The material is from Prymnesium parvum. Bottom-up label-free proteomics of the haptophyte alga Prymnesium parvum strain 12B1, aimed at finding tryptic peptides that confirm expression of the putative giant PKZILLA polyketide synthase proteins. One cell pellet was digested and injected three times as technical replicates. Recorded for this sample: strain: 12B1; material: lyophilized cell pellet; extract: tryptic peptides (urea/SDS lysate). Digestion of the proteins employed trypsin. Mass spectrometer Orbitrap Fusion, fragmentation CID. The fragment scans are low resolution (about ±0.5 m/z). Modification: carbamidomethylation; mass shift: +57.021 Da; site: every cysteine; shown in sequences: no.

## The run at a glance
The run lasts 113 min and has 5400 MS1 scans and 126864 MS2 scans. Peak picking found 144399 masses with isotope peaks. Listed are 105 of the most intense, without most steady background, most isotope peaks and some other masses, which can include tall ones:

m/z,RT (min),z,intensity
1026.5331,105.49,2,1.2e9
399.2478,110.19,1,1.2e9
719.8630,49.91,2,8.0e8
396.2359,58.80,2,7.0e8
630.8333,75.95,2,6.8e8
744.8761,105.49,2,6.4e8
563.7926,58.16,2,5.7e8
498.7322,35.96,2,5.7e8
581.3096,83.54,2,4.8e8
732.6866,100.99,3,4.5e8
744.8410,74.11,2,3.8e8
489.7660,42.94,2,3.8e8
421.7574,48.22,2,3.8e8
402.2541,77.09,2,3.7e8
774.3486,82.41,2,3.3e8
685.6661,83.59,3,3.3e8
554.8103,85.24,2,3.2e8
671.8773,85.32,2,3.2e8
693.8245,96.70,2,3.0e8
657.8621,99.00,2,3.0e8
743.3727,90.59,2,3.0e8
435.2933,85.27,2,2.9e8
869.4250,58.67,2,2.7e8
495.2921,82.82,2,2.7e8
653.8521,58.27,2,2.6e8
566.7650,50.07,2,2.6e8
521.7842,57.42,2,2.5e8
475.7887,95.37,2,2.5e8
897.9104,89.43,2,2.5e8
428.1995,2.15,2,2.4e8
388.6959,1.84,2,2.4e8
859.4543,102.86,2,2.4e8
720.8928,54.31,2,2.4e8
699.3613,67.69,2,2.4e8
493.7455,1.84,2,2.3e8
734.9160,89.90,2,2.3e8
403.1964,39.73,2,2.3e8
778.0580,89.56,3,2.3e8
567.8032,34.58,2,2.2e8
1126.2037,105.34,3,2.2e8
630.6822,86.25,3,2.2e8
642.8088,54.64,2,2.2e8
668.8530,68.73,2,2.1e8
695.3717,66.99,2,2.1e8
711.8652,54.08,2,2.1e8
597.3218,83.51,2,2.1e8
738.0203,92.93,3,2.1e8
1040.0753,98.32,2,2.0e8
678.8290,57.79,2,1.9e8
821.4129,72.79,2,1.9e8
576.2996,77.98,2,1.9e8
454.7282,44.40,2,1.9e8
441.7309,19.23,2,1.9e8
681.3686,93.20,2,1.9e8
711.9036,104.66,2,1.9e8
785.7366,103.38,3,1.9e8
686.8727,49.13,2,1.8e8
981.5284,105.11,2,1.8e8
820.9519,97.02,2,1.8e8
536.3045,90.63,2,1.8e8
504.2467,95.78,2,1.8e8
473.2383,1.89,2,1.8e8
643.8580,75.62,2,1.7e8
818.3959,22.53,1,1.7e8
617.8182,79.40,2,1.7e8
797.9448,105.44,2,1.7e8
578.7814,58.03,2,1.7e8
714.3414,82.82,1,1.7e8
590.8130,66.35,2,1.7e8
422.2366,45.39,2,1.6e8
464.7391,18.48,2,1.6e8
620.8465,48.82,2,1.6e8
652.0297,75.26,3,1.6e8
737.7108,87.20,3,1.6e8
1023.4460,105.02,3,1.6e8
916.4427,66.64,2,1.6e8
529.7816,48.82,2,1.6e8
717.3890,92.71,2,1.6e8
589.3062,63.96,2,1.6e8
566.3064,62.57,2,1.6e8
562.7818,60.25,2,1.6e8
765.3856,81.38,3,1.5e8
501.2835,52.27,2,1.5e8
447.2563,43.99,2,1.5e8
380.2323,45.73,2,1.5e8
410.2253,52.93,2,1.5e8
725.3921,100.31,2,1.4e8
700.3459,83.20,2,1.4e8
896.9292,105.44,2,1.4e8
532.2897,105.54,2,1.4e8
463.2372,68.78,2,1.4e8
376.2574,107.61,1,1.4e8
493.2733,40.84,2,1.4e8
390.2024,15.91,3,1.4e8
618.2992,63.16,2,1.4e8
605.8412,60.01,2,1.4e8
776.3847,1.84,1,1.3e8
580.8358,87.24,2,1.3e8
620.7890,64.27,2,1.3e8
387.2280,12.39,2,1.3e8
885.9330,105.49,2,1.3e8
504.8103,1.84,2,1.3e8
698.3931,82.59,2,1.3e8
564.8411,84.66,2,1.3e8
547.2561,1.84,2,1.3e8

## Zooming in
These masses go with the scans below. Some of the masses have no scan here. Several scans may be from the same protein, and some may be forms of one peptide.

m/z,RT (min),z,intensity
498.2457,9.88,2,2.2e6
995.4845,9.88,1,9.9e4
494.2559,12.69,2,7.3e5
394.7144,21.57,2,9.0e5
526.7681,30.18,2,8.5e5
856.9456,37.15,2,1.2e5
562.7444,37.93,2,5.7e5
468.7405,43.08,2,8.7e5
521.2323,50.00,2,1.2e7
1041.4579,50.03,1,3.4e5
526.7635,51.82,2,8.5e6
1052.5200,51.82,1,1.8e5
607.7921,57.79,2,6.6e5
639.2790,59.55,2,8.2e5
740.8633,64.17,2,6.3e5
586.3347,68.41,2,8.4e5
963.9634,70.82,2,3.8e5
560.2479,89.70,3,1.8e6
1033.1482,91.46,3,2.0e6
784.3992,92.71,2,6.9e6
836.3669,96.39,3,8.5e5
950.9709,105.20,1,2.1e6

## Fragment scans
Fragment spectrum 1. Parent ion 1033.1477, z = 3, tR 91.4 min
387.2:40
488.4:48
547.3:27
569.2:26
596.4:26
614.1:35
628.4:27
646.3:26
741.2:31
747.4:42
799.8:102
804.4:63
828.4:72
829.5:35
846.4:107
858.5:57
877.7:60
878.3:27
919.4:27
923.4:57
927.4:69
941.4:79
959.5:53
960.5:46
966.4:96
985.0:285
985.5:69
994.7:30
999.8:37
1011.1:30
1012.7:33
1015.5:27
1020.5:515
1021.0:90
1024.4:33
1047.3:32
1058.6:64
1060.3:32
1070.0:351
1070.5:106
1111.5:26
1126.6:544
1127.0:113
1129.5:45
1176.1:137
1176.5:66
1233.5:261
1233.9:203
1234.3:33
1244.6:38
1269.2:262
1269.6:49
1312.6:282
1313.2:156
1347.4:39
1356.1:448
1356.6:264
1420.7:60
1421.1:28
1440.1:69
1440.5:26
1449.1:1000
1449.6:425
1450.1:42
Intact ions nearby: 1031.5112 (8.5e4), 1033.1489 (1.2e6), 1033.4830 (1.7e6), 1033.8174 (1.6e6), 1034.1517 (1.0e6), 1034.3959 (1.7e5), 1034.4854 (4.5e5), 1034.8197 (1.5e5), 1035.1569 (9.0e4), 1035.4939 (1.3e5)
Top candidate: TVGESSADVLVADVGVSEYGDKDNSDLAER, probability 0.99
Protein: Endoplasmic reticulum resident protein 29 (AB1Y20_015816, A0AB34JZJ9)
Fragment assignments: 488.4 y4; 804.4 y7; 919.4 y8; 799.8 y14^2; 927.4 y17^2; 985.0 y18^2; 1020.5 y19^2; 1070.0 y20^2; 1126.6 y21^2; 1176.1 y22^2; 1233.5 y23^2; 1269.2 y24^2; 1312.6 y25^2; 1356.1 y26^2; 1420.7 y27^2; 1449.1 y28^2; 966.4 y28^3; 387.2 b4; 747.4 b8; 846.4 b9; 959.5 b10; 1058.6 b11; 1129.5 b12; 1244.6 b13; 858.5 b18^2; 828.4 b9-H2O; 1111.5 b12-H2O; 829.5 b9-H2O 13C

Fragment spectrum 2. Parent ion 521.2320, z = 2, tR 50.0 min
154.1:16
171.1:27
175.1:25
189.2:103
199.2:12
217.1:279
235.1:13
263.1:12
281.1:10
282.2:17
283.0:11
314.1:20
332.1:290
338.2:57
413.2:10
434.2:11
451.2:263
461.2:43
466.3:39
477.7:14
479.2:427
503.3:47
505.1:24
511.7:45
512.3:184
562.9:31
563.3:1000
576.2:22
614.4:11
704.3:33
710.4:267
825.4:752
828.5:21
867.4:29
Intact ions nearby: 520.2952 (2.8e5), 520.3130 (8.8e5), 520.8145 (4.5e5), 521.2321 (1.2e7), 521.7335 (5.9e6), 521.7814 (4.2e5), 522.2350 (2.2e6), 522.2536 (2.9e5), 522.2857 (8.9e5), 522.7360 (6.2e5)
Top candidate: SEDFPQYR, probability 0.99
Protein: Endoplasmic reticulum resident protein 29 (AB1Y20_015816, A0AB34JZJ9)
Fragment assignments: 175.1 y1; 338.2 y2; 466.3 y3; 563.3 y4; 710.4 y5; 825.4 y6; 217.1 b2; 332.1 b3; 479.2 b4; 576.2 b5; 704.3 b6; 867.4 b7; 314.1 b3-H2O; 461.2 b4-H2O; 189.2 a2; 451.2 a4; 512.3 parent-H2O^2

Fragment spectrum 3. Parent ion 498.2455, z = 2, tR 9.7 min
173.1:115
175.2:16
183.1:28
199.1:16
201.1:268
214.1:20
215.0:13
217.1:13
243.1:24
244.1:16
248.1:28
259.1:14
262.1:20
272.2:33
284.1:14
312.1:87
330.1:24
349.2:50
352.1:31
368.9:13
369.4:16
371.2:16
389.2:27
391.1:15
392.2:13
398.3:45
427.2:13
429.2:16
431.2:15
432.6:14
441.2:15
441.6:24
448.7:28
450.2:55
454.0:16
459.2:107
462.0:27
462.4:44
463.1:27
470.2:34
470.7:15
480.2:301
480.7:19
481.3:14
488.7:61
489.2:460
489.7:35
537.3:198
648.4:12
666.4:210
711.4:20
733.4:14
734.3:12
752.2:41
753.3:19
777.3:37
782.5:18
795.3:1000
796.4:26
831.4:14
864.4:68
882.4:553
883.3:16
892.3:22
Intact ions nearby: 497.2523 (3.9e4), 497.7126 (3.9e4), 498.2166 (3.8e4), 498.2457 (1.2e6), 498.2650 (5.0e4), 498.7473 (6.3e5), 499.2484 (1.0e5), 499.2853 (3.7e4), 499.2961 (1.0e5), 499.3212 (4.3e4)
Top candidate: ISEESTTTK, probability 0.99
Protein: Succinate dehydrogenase [ubiquinone] iron-sulfur subunit, mitochondrial (AB1Y20_019508, A0AB34JW22)
Fragment assignments: 248.1 y2; 349.2 y3; 450.2 y4; 537.3 y5; 666.4 y6; 795.3 y7; 398.3 y7^2; 882.4 y8; 201.1 b2; 330.1 b3; 459.2 b4; 777.3 y7-H2O; 864.4 y8-H2O; 183.1 b2-H2O; 312.1 b3-H2O; 173.1 a2; 489.2 parent-H2O^2; 796.4 y7 13C; 883.3 y8 13C

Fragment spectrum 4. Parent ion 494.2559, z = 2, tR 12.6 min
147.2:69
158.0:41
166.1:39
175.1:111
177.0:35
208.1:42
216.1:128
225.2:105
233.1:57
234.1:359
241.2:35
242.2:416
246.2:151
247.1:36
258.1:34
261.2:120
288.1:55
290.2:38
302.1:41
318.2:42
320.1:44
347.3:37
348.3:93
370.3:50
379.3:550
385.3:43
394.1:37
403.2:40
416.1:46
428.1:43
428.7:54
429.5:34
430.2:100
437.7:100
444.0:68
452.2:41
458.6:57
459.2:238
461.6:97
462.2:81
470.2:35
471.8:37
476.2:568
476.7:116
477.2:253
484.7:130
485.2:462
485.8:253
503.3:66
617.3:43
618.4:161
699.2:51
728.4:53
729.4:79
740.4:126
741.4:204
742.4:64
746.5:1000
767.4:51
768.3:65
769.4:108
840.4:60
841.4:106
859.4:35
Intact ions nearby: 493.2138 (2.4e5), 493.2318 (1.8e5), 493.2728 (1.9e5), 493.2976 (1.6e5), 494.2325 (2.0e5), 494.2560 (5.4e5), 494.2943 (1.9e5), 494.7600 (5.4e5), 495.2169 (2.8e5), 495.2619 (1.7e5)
Top candidate: LQQDEQVK, probability 0.99
Protein: IFT81 calponin homology domain-containing protein (AB1Y20_018309, A0AB34JN06)
Fragment assignments: 147.2 y1; 246.2 y2; 503.3 y4; 618.4 y5; 746.5 y6; 437.7 y7^2; 242.2 b2; 370.3 b3; 742.4 b6; 841.4 b7; 728.4 y6-H2O; 729.4 y6-NH3; 225.2 b2-NH3

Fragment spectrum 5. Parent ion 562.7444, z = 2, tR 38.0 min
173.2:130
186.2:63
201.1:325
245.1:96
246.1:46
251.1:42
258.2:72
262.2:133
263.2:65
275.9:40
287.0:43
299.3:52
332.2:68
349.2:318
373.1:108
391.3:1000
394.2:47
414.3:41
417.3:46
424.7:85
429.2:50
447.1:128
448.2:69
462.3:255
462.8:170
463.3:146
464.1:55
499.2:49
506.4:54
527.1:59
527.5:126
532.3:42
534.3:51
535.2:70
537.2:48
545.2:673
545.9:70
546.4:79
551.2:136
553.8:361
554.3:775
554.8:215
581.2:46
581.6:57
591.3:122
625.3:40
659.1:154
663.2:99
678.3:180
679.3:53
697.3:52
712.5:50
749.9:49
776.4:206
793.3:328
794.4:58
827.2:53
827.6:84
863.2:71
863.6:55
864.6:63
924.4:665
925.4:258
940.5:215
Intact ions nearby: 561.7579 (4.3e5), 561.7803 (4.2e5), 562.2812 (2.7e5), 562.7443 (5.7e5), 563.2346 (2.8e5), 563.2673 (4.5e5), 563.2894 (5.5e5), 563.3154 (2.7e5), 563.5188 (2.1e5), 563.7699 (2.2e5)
Top candidate: AEMDSELSSR, probability 0.99
Protein: IFT81 calponin homology domain-containing protein (AB1Y20_018309, A0AB34JN06)
Fragment assignments: 262.2 y2; 349.2 y3; 462.3 y4; 591.3 y5; 678.3 y6; 793.3 y7; 924.4 y8; 462.8 y8^2; 527.5 y9^2; 201.1 b2; 447.1 b4; 534.3 b5; 663.2 b6; 863.2 b8; 245.1 y2-NH3; 429.2 b4-H2O; 173.2 a2; 776.4 b7 or y7-NH3; 553.8 parent-H2O^2; 679.3 y6 13C; 794.4 y7 13C; 925.4 y8 13C

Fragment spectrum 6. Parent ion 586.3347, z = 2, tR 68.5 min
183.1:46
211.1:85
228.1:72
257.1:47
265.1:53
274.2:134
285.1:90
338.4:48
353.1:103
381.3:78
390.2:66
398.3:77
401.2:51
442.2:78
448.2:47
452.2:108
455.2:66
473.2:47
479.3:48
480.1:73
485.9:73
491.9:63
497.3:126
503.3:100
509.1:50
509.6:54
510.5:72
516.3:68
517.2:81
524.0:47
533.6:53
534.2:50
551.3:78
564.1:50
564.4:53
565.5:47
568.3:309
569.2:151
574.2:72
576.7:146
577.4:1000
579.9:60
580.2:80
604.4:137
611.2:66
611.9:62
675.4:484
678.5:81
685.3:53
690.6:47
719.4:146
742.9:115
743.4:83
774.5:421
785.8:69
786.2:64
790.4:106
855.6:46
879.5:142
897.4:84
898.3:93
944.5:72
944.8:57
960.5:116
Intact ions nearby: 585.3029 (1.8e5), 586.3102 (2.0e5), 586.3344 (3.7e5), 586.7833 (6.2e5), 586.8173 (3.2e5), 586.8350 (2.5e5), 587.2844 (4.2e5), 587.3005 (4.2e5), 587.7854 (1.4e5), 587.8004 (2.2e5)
Top candidate: LNGLVATLNEK, probability 0.99
Protein: IFT81 calponin homology domain-containing protein (AB1Y20_018309, A0AB34JN06)
Fragment assignments: 390.2 y3; 503.3 y4; 604.4 y5; 675.4 y6; 774.5 y7; 228.1 b2; 285.1 b3; 398.3 b4; 497.3 b5; 568.3 b6; 211.1 b2-NH3; 381.3 b4-NH3; 479.3 b5-H2O; 551.3 b6-NH3; 879.5 b9-NH3; 577.4 parent-H2O^2; 569.2 b6 13C

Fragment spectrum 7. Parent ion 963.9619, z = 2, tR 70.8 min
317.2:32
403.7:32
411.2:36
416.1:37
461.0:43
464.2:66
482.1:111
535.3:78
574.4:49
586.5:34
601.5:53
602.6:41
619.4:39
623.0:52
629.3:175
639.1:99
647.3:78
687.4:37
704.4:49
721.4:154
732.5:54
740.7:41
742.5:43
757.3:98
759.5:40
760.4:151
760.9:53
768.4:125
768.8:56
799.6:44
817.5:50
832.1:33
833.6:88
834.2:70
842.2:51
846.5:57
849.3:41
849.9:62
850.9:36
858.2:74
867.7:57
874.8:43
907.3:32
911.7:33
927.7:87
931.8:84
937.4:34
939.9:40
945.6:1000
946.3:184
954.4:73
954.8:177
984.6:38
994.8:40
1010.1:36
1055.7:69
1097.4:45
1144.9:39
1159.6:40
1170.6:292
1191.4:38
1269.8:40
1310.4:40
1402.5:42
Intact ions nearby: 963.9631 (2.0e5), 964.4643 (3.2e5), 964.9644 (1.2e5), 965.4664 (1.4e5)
Top candidate: LITDTNVDTSVENYQSK, probability 0.99
Protein: Succinate dehydrogenase [ubiquinone] iron-sulfur subunit, mitochondrial (AB1Y20_019508, A0AB34JW22)
Fragment assignments: 639.1 y5; 768.4 y6; 954.4 y8; 1055.7 y9; 1170.6 y10; 757.3 b7; 1159.6 b11; 937.4 y8-NH3; 945.6 a9

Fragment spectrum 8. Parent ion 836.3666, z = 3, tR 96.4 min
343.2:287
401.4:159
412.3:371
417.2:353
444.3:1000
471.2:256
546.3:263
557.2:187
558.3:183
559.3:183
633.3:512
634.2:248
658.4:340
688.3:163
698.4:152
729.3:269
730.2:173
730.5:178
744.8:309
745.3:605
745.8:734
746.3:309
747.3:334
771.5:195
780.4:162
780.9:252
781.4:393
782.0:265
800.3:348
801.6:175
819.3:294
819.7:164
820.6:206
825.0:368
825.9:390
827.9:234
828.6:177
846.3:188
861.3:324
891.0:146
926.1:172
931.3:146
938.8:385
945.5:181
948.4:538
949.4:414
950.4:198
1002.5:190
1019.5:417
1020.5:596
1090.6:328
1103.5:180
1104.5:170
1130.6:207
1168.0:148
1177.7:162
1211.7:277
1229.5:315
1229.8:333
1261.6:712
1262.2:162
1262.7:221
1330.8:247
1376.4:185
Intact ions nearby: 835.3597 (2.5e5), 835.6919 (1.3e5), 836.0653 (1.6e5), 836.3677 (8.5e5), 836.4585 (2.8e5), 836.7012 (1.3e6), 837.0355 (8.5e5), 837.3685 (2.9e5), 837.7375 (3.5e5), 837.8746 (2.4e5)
Top candidate: SGGGAAEQAAGCLMNLASNNSENQR, probability 0.99
Protein: U-box domain-containing protein (AB1Y20_000925, A0AB34K825)
Fragment assignments: 417.2 y3; 546.3 y4; 633.3 y5; 747.3 y6; 861.3 y7; 948.4 y8; 1019.5 y9; 745.8 y13^2; 825.9 y14^2; 658.4 b8; 729.3 b9; 800.3 b10; 1130.6 b13; 1261.6 b14; 688.3 b15^2; 745.3 b16^2; 780.4 b17^2; 1002.5 y9-NH3; 771.5 b17-H2O^2; 634.2 y5 13C; 949.4 y8 13C

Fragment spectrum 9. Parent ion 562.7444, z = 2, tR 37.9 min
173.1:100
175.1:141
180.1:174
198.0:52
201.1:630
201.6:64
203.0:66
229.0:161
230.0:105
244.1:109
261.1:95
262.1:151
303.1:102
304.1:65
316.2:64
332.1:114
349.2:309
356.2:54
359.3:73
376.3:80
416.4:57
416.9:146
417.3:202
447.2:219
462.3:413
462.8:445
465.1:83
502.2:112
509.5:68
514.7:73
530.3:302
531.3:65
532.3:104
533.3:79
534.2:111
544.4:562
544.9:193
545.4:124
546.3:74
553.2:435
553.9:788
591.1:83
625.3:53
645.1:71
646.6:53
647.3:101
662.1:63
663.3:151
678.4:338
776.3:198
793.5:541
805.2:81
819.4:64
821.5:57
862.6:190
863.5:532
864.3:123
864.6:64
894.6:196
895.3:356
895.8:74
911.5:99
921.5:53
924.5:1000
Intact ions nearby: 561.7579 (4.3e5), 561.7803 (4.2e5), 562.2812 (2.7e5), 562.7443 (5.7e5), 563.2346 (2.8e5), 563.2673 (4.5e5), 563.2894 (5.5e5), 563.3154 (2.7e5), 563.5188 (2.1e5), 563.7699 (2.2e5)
Same precursor as scan 5 and at about the same time. Recurring here: that scan's b8, y2, y3, y4, y6, y7, y8 and y8^2.
Top candidate: AEMDSELSSR, probability 0.99
Protein: IFT81 calponin homology domain-containing protein (AB1Y20_018309, A0AB34JN06)
Fragment assignments: 175.1 y1; 262.1 y2; 349.2 y3; 462.3 y4; 678.4 y6; 793.5 y7; 924.5 y8; 462.8 y8^2; 201.1 b2; 332.1 b3; 447.2 b4; 534.2 b5; 663.3 b6; 776.3 b7; 863.5 b8; 244.1 y2-H2O; 173.1 a2; 553.9 parent-H2O^2

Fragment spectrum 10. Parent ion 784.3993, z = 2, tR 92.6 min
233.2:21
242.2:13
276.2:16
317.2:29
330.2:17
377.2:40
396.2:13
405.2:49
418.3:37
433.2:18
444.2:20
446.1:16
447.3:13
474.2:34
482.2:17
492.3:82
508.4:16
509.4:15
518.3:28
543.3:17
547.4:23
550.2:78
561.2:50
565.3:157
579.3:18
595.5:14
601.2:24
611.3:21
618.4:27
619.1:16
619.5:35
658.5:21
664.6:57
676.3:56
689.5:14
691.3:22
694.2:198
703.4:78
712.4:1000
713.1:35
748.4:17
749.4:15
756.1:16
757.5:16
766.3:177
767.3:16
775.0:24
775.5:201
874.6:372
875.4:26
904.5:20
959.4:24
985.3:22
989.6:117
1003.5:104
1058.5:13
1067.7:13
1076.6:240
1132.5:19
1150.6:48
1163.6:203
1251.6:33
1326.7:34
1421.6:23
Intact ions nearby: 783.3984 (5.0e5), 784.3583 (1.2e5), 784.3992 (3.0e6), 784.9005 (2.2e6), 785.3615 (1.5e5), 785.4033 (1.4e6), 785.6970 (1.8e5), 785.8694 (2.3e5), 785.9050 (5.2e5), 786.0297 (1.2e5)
Top candidate: GSPYSSDPIVFTGLK, probability 0.99
Protein: Endoplasmic reticulum resident protein 29 (AB1Y20_015816, A0AB34JZJ9)
Fragment assignments: 317.2 y3; 418.3 y4; 565.3 y5; 664.6 y6; 874.6 y8; 989.6 y9; 1076.6 y10; 1163.6 y11; 1326.7 y12; 712.4 y13^2; 405.2 b4; 492.3 b5; 694.2 b7; 904.5 b9; 1003.5 b10; 1150.6 b11; 1251.6 b12; 1421.6 b14; 547.4 y5-H2O; 703.4 y13-H2O^2; 474.2 b5-H2O; 561.2 b6-H2O; 676.3 b7-H2O; 377.2 a4; 775.5 parent-H2O^2; 875.4 y8 13C

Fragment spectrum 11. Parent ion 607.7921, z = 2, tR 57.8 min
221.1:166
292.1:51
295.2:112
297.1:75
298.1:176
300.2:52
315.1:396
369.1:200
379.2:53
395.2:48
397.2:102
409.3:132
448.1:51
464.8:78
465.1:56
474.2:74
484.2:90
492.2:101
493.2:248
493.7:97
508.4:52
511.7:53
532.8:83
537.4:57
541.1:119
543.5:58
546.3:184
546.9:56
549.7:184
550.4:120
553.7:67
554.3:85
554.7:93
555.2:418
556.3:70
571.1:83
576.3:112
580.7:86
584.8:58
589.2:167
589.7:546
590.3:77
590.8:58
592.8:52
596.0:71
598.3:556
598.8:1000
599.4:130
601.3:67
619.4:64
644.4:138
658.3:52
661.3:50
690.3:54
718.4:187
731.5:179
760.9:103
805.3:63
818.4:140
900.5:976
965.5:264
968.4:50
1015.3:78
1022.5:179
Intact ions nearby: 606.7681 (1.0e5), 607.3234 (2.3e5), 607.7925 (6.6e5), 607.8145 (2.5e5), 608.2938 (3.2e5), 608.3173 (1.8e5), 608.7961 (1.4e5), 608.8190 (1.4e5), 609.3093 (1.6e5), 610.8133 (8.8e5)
Top candidate: RLNM(ox)LSSFGSS, probability 0.99
Protein: Endoplasmic reticulum resident protein 29 (AB1Y20_015816, A0AB34JZJ9)
Fragment assignments: 397.2 y4; 484.2 y5; 571.1 y6; 644.4 b5; 731.5 b6; 818.4 b7; 965.5 b8; 1022.5 b9; 555.2 b10^2; 379.2 y4-H2O; 598.8 parent-H2O^2

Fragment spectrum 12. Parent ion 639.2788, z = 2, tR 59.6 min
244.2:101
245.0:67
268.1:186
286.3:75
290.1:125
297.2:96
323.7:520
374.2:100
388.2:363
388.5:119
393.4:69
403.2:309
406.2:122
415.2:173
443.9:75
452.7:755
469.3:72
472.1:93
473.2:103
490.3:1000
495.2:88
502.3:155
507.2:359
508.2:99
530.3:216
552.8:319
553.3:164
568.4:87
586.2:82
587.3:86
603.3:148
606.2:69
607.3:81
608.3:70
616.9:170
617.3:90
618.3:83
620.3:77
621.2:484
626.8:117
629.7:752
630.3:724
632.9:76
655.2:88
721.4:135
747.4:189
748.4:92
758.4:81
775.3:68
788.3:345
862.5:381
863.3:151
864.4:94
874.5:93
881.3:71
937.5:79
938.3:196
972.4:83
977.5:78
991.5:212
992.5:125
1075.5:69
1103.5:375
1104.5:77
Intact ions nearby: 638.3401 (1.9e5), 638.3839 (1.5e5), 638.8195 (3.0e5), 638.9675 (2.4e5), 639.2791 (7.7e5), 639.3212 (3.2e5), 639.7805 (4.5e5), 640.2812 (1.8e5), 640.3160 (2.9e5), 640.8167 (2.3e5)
Top candidate: none found

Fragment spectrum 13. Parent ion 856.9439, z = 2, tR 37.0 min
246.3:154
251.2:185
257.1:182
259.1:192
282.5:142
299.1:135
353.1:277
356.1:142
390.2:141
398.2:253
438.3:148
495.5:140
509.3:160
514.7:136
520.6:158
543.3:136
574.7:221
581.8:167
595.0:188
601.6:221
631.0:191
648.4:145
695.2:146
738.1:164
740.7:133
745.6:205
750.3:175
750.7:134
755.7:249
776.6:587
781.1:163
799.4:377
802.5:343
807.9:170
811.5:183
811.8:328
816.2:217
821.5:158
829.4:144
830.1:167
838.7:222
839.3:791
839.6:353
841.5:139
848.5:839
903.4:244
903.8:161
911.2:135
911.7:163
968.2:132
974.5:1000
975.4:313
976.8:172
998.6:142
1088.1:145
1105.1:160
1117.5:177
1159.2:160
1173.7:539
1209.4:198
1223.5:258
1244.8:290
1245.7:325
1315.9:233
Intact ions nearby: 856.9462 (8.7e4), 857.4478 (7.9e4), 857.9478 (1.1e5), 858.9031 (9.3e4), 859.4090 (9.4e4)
Top candidate: AAAAIAAQAATGPEESKR, probability 0.99
Protein: U-box domain-containing protein (AB1Y20_000925, A0AB34K825)
Fragment assignments: 390.2 y3; 648.4 y5; 745.6 y6; 802.5 y7; 903.4 y8; 974.5 y9; 1173.7 y11; 1244.8 y12; 1315.9 y13; 750.7 y15^2; 821.5 y17^2; 398.2 b5; 911.7 b11; 975.4 y9 13C

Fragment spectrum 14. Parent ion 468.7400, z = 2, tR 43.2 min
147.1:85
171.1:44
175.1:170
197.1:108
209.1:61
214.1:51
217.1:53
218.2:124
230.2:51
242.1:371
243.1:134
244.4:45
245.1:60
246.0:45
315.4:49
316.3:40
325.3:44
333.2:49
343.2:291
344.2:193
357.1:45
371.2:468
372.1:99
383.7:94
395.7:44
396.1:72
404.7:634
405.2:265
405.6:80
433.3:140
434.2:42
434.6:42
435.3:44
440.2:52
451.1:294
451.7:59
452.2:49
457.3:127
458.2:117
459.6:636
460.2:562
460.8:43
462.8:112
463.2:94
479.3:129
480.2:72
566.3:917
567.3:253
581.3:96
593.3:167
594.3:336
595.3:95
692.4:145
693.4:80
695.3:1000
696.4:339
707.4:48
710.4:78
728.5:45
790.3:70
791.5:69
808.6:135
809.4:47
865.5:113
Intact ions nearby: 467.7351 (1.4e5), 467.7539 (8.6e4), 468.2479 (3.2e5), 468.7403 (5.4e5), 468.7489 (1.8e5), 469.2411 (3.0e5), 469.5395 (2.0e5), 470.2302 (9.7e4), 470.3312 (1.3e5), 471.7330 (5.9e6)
Top candidate: AGLESNFAK, probability 0.99
Protein: IFT81 calponin homology domain-containing protein (AB1Y20_018309, A0AB34JN06)
Fragment assignments: 147.1 y1; 218.2 y2; 479.3 y4; 566.3 y5; 695.3 y6; 808.6 y7; 404.7 y7^2; 865.5 y8; 433.3 y8^2; 242.1 b3; 371.2 b4; 790.3 b8; 440.2 b5-H2O; 214.1 a3; 343.2 a4; 459.6 parent-H2O^2; 372.1 b4 13C; 567.3 y5 13C; 696.4 y6 13C; 809.4 y7 13C

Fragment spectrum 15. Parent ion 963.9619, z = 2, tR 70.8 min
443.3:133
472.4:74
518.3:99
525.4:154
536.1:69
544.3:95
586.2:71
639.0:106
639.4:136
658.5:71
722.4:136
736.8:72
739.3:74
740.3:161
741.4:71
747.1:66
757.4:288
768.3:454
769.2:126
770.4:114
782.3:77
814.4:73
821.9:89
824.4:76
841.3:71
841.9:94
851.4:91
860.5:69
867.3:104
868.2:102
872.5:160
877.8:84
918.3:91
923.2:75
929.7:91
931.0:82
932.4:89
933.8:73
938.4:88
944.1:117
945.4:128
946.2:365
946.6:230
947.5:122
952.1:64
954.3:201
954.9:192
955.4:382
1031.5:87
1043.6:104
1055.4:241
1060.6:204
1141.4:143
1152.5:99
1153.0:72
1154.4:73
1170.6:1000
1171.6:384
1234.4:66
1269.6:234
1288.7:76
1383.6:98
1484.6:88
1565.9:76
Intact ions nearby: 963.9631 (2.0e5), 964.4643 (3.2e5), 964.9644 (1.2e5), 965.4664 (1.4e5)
Same precursor as scan 7 and at about the same time. Recurring here: scan 7's b7, y5, y6, y8, y9 and y10.
Top candidate: LITDTNVDTSVENYQSK, probability 0.99
Protein: Succinate dehydrogenase [ubiquinone] iron-sulfur subunit, mitochondrial (AB1Y20_019508, A0AB34JW22)
Fragment assignments: 525.4 y4; 639.4 y5; 768.3 y6; 867.3 y7; 954.3 y8; 1055.4 y9; 1170.6 y10; 1269.6 y11; 1383.6 y12; 1484.6 y13; 443.3 b4; 544.3 b5; 658.5 b6; 757.4 b7; 872.5 b8; 1060.6 b10; 1288.7 b12; 1565.9 b14; 1152.5 y10-H2O; 739.3 b7-H2O; 740.3 b7-NH3; 1043.6 b10-NH3; 954.9 parent-H2O^2; 741.4 b7-NH3 13C; 769.2 y6 13C; 1171.6 y10 13C

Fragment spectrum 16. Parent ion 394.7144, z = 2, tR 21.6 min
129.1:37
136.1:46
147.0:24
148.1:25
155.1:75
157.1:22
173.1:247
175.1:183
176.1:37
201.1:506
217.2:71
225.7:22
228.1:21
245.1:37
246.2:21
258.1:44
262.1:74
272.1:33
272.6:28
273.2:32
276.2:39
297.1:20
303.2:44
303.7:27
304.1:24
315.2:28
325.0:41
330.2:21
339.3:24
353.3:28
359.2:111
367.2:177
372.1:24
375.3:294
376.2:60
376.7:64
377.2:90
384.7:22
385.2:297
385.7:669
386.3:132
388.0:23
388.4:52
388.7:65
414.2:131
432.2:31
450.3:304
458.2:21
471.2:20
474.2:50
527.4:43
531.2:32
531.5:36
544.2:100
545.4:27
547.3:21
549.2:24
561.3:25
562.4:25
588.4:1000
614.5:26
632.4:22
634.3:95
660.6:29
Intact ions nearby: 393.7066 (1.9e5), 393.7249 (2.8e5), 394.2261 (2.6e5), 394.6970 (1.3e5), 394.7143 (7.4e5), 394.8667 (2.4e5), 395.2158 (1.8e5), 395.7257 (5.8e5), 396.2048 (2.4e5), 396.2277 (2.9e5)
Top candidate: AEGGVLSR, probability 0.99
Protein: IFT81 calponin homology domain-containing protein (AB1Y20_018309, A0AB34JN06)
Fragment assignments: 175.1 y1; 262.1 y2; 375.3 y3; 474.2 y4; 588.4 y6; 359.2 y7^2; 201.1 b2; 258.1 b3; 315.2 b4; 414.2 b5; 527.4 b6; 157.1 y1-H2O; 245.1 y2-NH3; 297.1 b4-H2O; 173.1 a2; 385.7 parent-H2O^2; 376.2 y3 13C

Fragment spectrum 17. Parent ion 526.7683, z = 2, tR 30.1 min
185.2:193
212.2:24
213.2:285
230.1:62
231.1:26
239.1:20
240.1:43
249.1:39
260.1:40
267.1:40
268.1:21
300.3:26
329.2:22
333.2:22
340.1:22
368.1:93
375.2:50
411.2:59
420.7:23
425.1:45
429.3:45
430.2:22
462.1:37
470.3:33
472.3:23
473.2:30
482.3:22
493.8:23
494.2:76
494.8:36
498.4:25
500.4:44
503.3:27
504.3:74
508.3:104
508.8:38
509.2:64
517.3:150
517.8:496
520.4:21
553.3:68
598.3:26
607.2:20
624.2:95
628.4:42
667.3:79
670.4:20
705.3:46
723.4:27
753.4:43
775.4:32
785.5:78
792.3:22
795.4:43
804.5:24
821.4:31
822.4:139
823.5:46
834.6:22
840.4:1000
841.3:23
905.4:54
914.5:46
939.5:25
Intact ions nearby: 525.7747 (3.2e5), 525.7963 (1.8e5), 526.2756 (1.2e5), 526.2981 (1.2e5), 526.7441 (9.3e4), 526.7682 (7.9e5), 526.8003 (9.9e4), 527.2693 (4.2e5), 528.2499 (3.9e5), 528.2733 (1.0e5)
Top candidate: IVSEAQSYR, probability 0.99
Protein: IFT81 calponin homology domain-containing protein (AB1Y20_018309, A0AB34JN06)
Fragment assignments: 553.3 y4; 624.2 y5; 753.4 y6; 840.4 y7; 939.5 y8; 213.2 b2; 300.3 b3; 429.3 b4; 500.4 b5; 628.4 b6; 368.1 y6-H2O^2; 822.4 y7-H2O; 411.2 b4-H2O; 482.3 b5-H2O; 185.2 a2; 472.3 a5; 517.8 parent-H2O^2; 823.5 y7-H2O 13C; 841.3 y7 13C

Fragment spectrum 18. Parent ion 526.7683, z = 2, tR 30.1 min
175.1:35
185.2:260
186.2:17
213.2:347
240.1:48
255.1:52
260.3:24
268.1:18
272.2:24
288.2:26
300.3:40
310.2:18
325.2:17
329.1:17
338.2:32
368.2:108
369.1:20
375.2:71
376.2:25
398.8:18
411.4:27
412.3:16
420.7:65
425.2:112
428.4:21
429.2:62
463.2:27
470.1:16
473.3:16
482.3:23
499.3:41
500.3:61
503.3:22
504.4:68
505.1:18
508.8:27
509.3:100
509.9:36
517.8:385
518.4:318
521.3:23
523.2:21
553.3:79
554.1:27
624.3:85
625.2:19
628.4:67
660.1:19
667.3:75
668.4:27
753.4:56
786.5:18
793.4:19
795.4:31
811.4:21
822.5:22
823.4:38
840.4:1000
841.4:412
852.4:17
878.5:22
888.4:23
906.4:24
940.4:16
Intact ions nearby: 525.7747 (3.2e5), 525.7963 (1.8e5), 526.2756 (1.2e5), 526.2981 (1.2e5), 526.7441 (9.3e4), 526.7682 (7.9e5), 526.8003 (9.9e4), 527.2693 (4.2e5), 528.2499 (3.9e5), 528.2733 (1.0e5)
Same precursor as scan 17 and at about the same time. Recurring here: scan 17's b3, b4, b5, b6, y4, y5, y6 and y7.
Top candidate: IVSEAQSYR, probability 0.99
Protein: IFT81 calponin homology domain-containing protein (AB1Y20_018309, A0AB34JN06)
Fragment assignments: 175.1 y1; 338.2 y2; 425.2 y3; 553.3 y4; 624.3 y5; 753.4 y6; 840.4 y7; 420.7 y7^2; 213.2 b2; 300.3 b3; 429.2 b4; 500.3 b5; 628.4 b6; 878.5 b8; 368.2 y6-H2O^2; 822.5 y7-H2O; 823.4 y7-NH3; 482.3 b5-H2O; 185.2 a2; 272.2 a3; 517.8 parent-H2O^2; 554.1 y4 13C; 625.2 y5 13C; 841.4 y7 13C

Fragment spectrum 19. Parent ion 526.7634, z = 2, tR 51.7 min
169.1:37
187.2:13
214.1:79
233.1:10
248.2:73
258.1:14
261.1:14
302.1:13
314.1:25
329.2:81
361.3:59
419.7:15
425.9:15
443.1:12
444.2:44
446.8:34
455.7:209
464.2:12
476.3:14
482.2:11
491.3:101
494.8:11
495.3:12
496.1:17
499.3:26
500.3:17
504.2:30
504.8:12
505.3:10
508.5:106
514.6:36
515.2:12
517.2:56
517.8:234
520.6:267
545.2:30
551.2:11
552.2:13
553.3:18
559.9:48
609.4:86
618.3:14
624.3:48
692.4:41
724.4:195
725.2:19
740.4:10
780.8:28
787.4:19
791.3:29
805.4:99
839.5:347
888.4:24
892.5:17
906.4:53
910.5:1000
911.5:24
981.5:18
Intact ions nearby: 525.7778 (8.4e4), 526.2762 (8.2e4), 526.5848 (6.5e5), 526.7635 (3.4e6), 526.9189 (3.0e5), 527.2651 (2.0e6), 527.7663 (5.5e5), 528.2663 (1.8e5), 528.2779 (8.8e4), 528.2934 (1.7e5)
Top candidate: AAADDTFLTK, probability 0.99
Protein: Endoplasmic reticulum resident protein 29 (AB1Y20_015816, A0AB34JZJ9)
Fragment assignments: 248.2 y2; 361.3 y3; 508.5 y4; 609.4 y5; 724.4 y6; 839.5 y7; 910.5 y8; 455.7 y8^2; 214.1 b3; 329.2 b4; 444.2 b5; 545.2 b6; 692.4 b7; 805.4 b8; 906.4 b9; 446.8 y8-H2O^2; 888.4 b9-H2O; 517.2 a6; 491.3 y9^2 or y4-NH3; 517.8 parent-H2O^2; 725.2 y6 13C; 911.5 y8 13C

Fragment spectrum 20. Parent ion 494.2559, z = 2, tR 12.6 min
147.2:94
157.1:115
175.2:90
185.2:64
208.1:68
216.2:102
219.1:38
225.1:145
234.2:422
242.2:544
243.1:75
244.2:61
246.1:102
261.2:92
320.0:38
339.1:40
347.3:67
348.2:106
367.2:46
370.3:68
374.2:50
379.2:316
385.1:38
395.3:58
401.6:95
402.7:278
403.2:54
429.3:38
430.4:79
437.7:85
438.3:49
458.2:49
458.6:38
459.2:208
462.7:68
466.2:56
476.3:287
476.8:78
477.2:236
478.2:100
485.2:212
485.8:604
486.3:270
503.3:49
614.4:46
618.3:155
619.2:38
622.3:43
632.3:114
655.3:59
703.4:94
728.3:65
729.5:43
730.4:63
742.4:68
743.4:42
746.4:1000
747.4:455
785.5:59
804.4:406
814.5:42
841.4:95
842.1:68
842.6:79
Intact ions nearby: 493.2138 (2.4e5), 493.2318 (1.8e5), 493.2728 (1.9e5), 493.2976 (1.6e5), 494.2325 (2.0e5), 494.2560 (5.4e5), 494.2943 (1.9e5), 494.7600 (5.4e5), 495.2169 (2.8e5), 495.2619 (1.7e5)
The same precursor as scan 4 and at about the same time. Recurring here: that scan's b6, b7, y1, y2, y4, y5, y6 and y7^2.
Top candidate: LQQDEQVK, probability 0.99
Protein: IFT81 calponin homology domain-containing protein (AB1Y20_018309, A0AB34JN06)
Fragment assignments: 147.2 y1; 246.1 y2; 374.2 y3; 503.3 y4; 618.3 y5; 746.4 y6; 437.7 y7^2; 242.2 b2; 370.3 b3; 614.4 b5; 742.4 b6; 841.4 b7; 728.3 y6-H2O; 225.1 b2-NH3; 619.2 y5 13C; 743.4 b6 13C; 747.4 y6 13C

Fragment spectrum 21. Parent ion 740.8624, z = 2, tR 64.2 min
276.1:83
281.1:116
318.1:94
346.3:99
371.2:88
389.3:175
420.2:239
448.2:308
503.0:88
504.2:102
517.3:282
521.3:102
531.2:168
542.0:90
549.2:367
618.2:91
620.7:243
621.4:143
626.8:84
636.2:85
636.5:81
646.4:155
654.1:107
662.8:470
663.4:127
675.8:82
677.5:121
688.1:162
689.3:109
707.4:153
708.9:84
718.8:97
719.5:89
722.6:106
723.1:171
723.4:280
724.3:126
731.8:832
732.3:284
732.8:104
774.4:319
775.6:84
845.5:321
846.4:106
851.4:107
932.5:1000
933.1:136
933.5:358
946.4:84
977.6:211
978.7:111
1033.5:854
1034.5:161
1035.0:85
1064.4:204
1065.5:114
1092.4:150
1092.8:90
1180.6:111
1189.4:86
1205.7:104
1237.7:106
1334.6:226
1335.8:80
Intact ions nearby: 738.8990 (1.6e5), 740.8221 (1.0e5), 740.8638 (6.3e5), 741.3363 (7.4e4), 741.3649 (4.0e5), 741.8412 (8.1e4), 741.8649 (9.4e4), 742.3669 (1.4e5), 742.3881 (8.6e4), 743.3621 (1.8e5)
Top candidate: GVSGFTSAQEQLEK, probability 0.99
Protein: IFT81 calponin homology domain-containing protein (AB1Y20_018309, A0AB34JN06)
Fragment assignments: 276.1 y2; 389.3 y3; 646.4 y5; 774.4 y6; 845.5 y7; 932.5 y8; 1033.5 y9; 1180.6 y10; 1237.7 y11; 662.8 y12^2; 448.2 b5; 549.2 b6; 707.4 b8; 1092.4 b11; 1205.7 b12; 1334.6 b13; 371.2 y3-H2O; 531.2 b6-H2O; 689.3 b8-H2O; 946.4 b10-H2O; 420.2 a5; 521.3 a6; 517.3 y4 or y9^2; 731.8 parent-H2O^2; 775.6 y6 13C; 846.4 y7 13C; 1034.5 y9 13C

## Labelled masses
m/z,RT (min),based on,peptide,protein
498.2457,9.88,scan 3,ISEESTTTK,"Succinate dehydrogenase [ubiquinone] iron-sulfur subunit, mitochondrial (A0AB34JW22)"
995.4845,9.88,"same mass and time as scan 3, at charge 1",ISEESTTTK,"Succinate dehydrogenase [ubiquinone] iron-sulfur subunit, mitochondrial (A0AB34JW22)"
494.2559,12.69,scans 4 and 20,LQQDEQVK,IFT81 calponin homology domain-containing protein (A0AB34JN06)
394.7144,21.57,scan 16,AEGGVLSR,IFT81 calponin homology domain-containing protein (A0AB34JN06)
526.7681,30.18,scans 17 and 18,IVSEAQSYR,IFT81 calponin homology domain-containing protein (A0AB34JN06)
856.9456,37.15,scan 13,AAAAIAAQAATGPEESKR,U-box domain-containing protein (A0AB34K825)
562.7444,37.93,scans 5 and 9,AEMDSELSSR,IFT81 calponin homology domain-containing protein (A0AB34JN06)
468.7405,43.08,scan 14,AGLESNFAK,IFT81 calponin homology domain-containing protein (A0AB34JN06)
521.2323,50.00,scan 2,SEDFPQYR,Endoplasmic reticulum resident protein 29 (A0AB34JZJ9)
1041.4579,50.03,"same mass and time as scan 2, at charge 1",SEDFPQYR,Endoplasmic reticulum resident protein 29 (A0AB34JZJ9)
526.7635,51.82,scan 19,AAADDTFLTK,Endoplasmic reticulum resident protein 29 (A0AB34JZJ9)
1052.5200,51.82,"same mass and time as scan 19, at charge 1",AAADDTFLTK,Endoplasmic reticulum resident protein 29 (A0AB34JZJ9)
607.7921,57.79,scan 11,RLNM(ox)LSSFGSS,Endoplasmic reticulum resident protein 29 (A0AB34JZJ9)
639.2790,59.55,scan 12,unknown,-
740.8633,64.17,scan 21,GVSGFTSAQEQLEK,IFT81 calponin homology domain-containing protein (A0AB34JN06)
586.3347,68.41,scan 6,LNGLVATLNEK,IFT81 calponin homology domain-containing protein (A0AB34JN06)
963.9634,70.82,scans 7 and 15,LITDTNVDTSVENYQSK,"Succinate dehydrogenase [ubiquinone] iron-sulfur subunit, mitochondrial (A0AB34JW22)"
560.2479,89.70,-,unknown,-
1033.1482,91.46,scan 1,TVGESSADVLVADVGVSEYGDKDNSDLAER,Endoplasmic reticulum resident protein 29 (A0AB34JZJ9)
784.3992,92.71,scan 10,GSPYSSDPIVFTGLK,Endoplasmic reticulum resident protein 29 (A0AB34JZJ9)
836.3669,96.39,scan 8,SGGGAAEQAAGCLMNLASNNSENQR,U-box domain-containing protein (A0AB34K825)
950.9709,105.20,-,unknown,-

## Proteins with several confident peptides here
- Scans 1, 2, 10, 11 and 19: 5 peptides of Endoplasmic reticulum resident protein 29 (AB1Y20_015816, A0AB34JZJ9). These scans cover residues 69-98, 103-110, 115-129, 200-209 and 234-244 of its 244 residues.
- Scans 3, 7 and 15: 2 peptides of Succinate dehydrogenase [ubiquinone] iron-sulfur subunit, mitochondrial (AB1Y20_019508, A0AB34JW22). These scans cover residues 110-118 and 149-165 of its 265 residues.
- Scans 4, 5, 6, 9, 14, 16, 17, 18, 20 and 21: 7 peptides of IFT81 calponin homology domain-containing protein (AB1Y20_018309, A0AB34JN06). These scans cover residues 212-219, 238-248, 369-378, 422-429, 453-466, 536-544 and 559-567 of its 697 residues.
- Scans 8 and 13: 2 peptides of U-box domain-containing protein (AB1Y20_000925, A0AB34K825). These scans cover residues 232-249 and 430-454 of its 907 residues.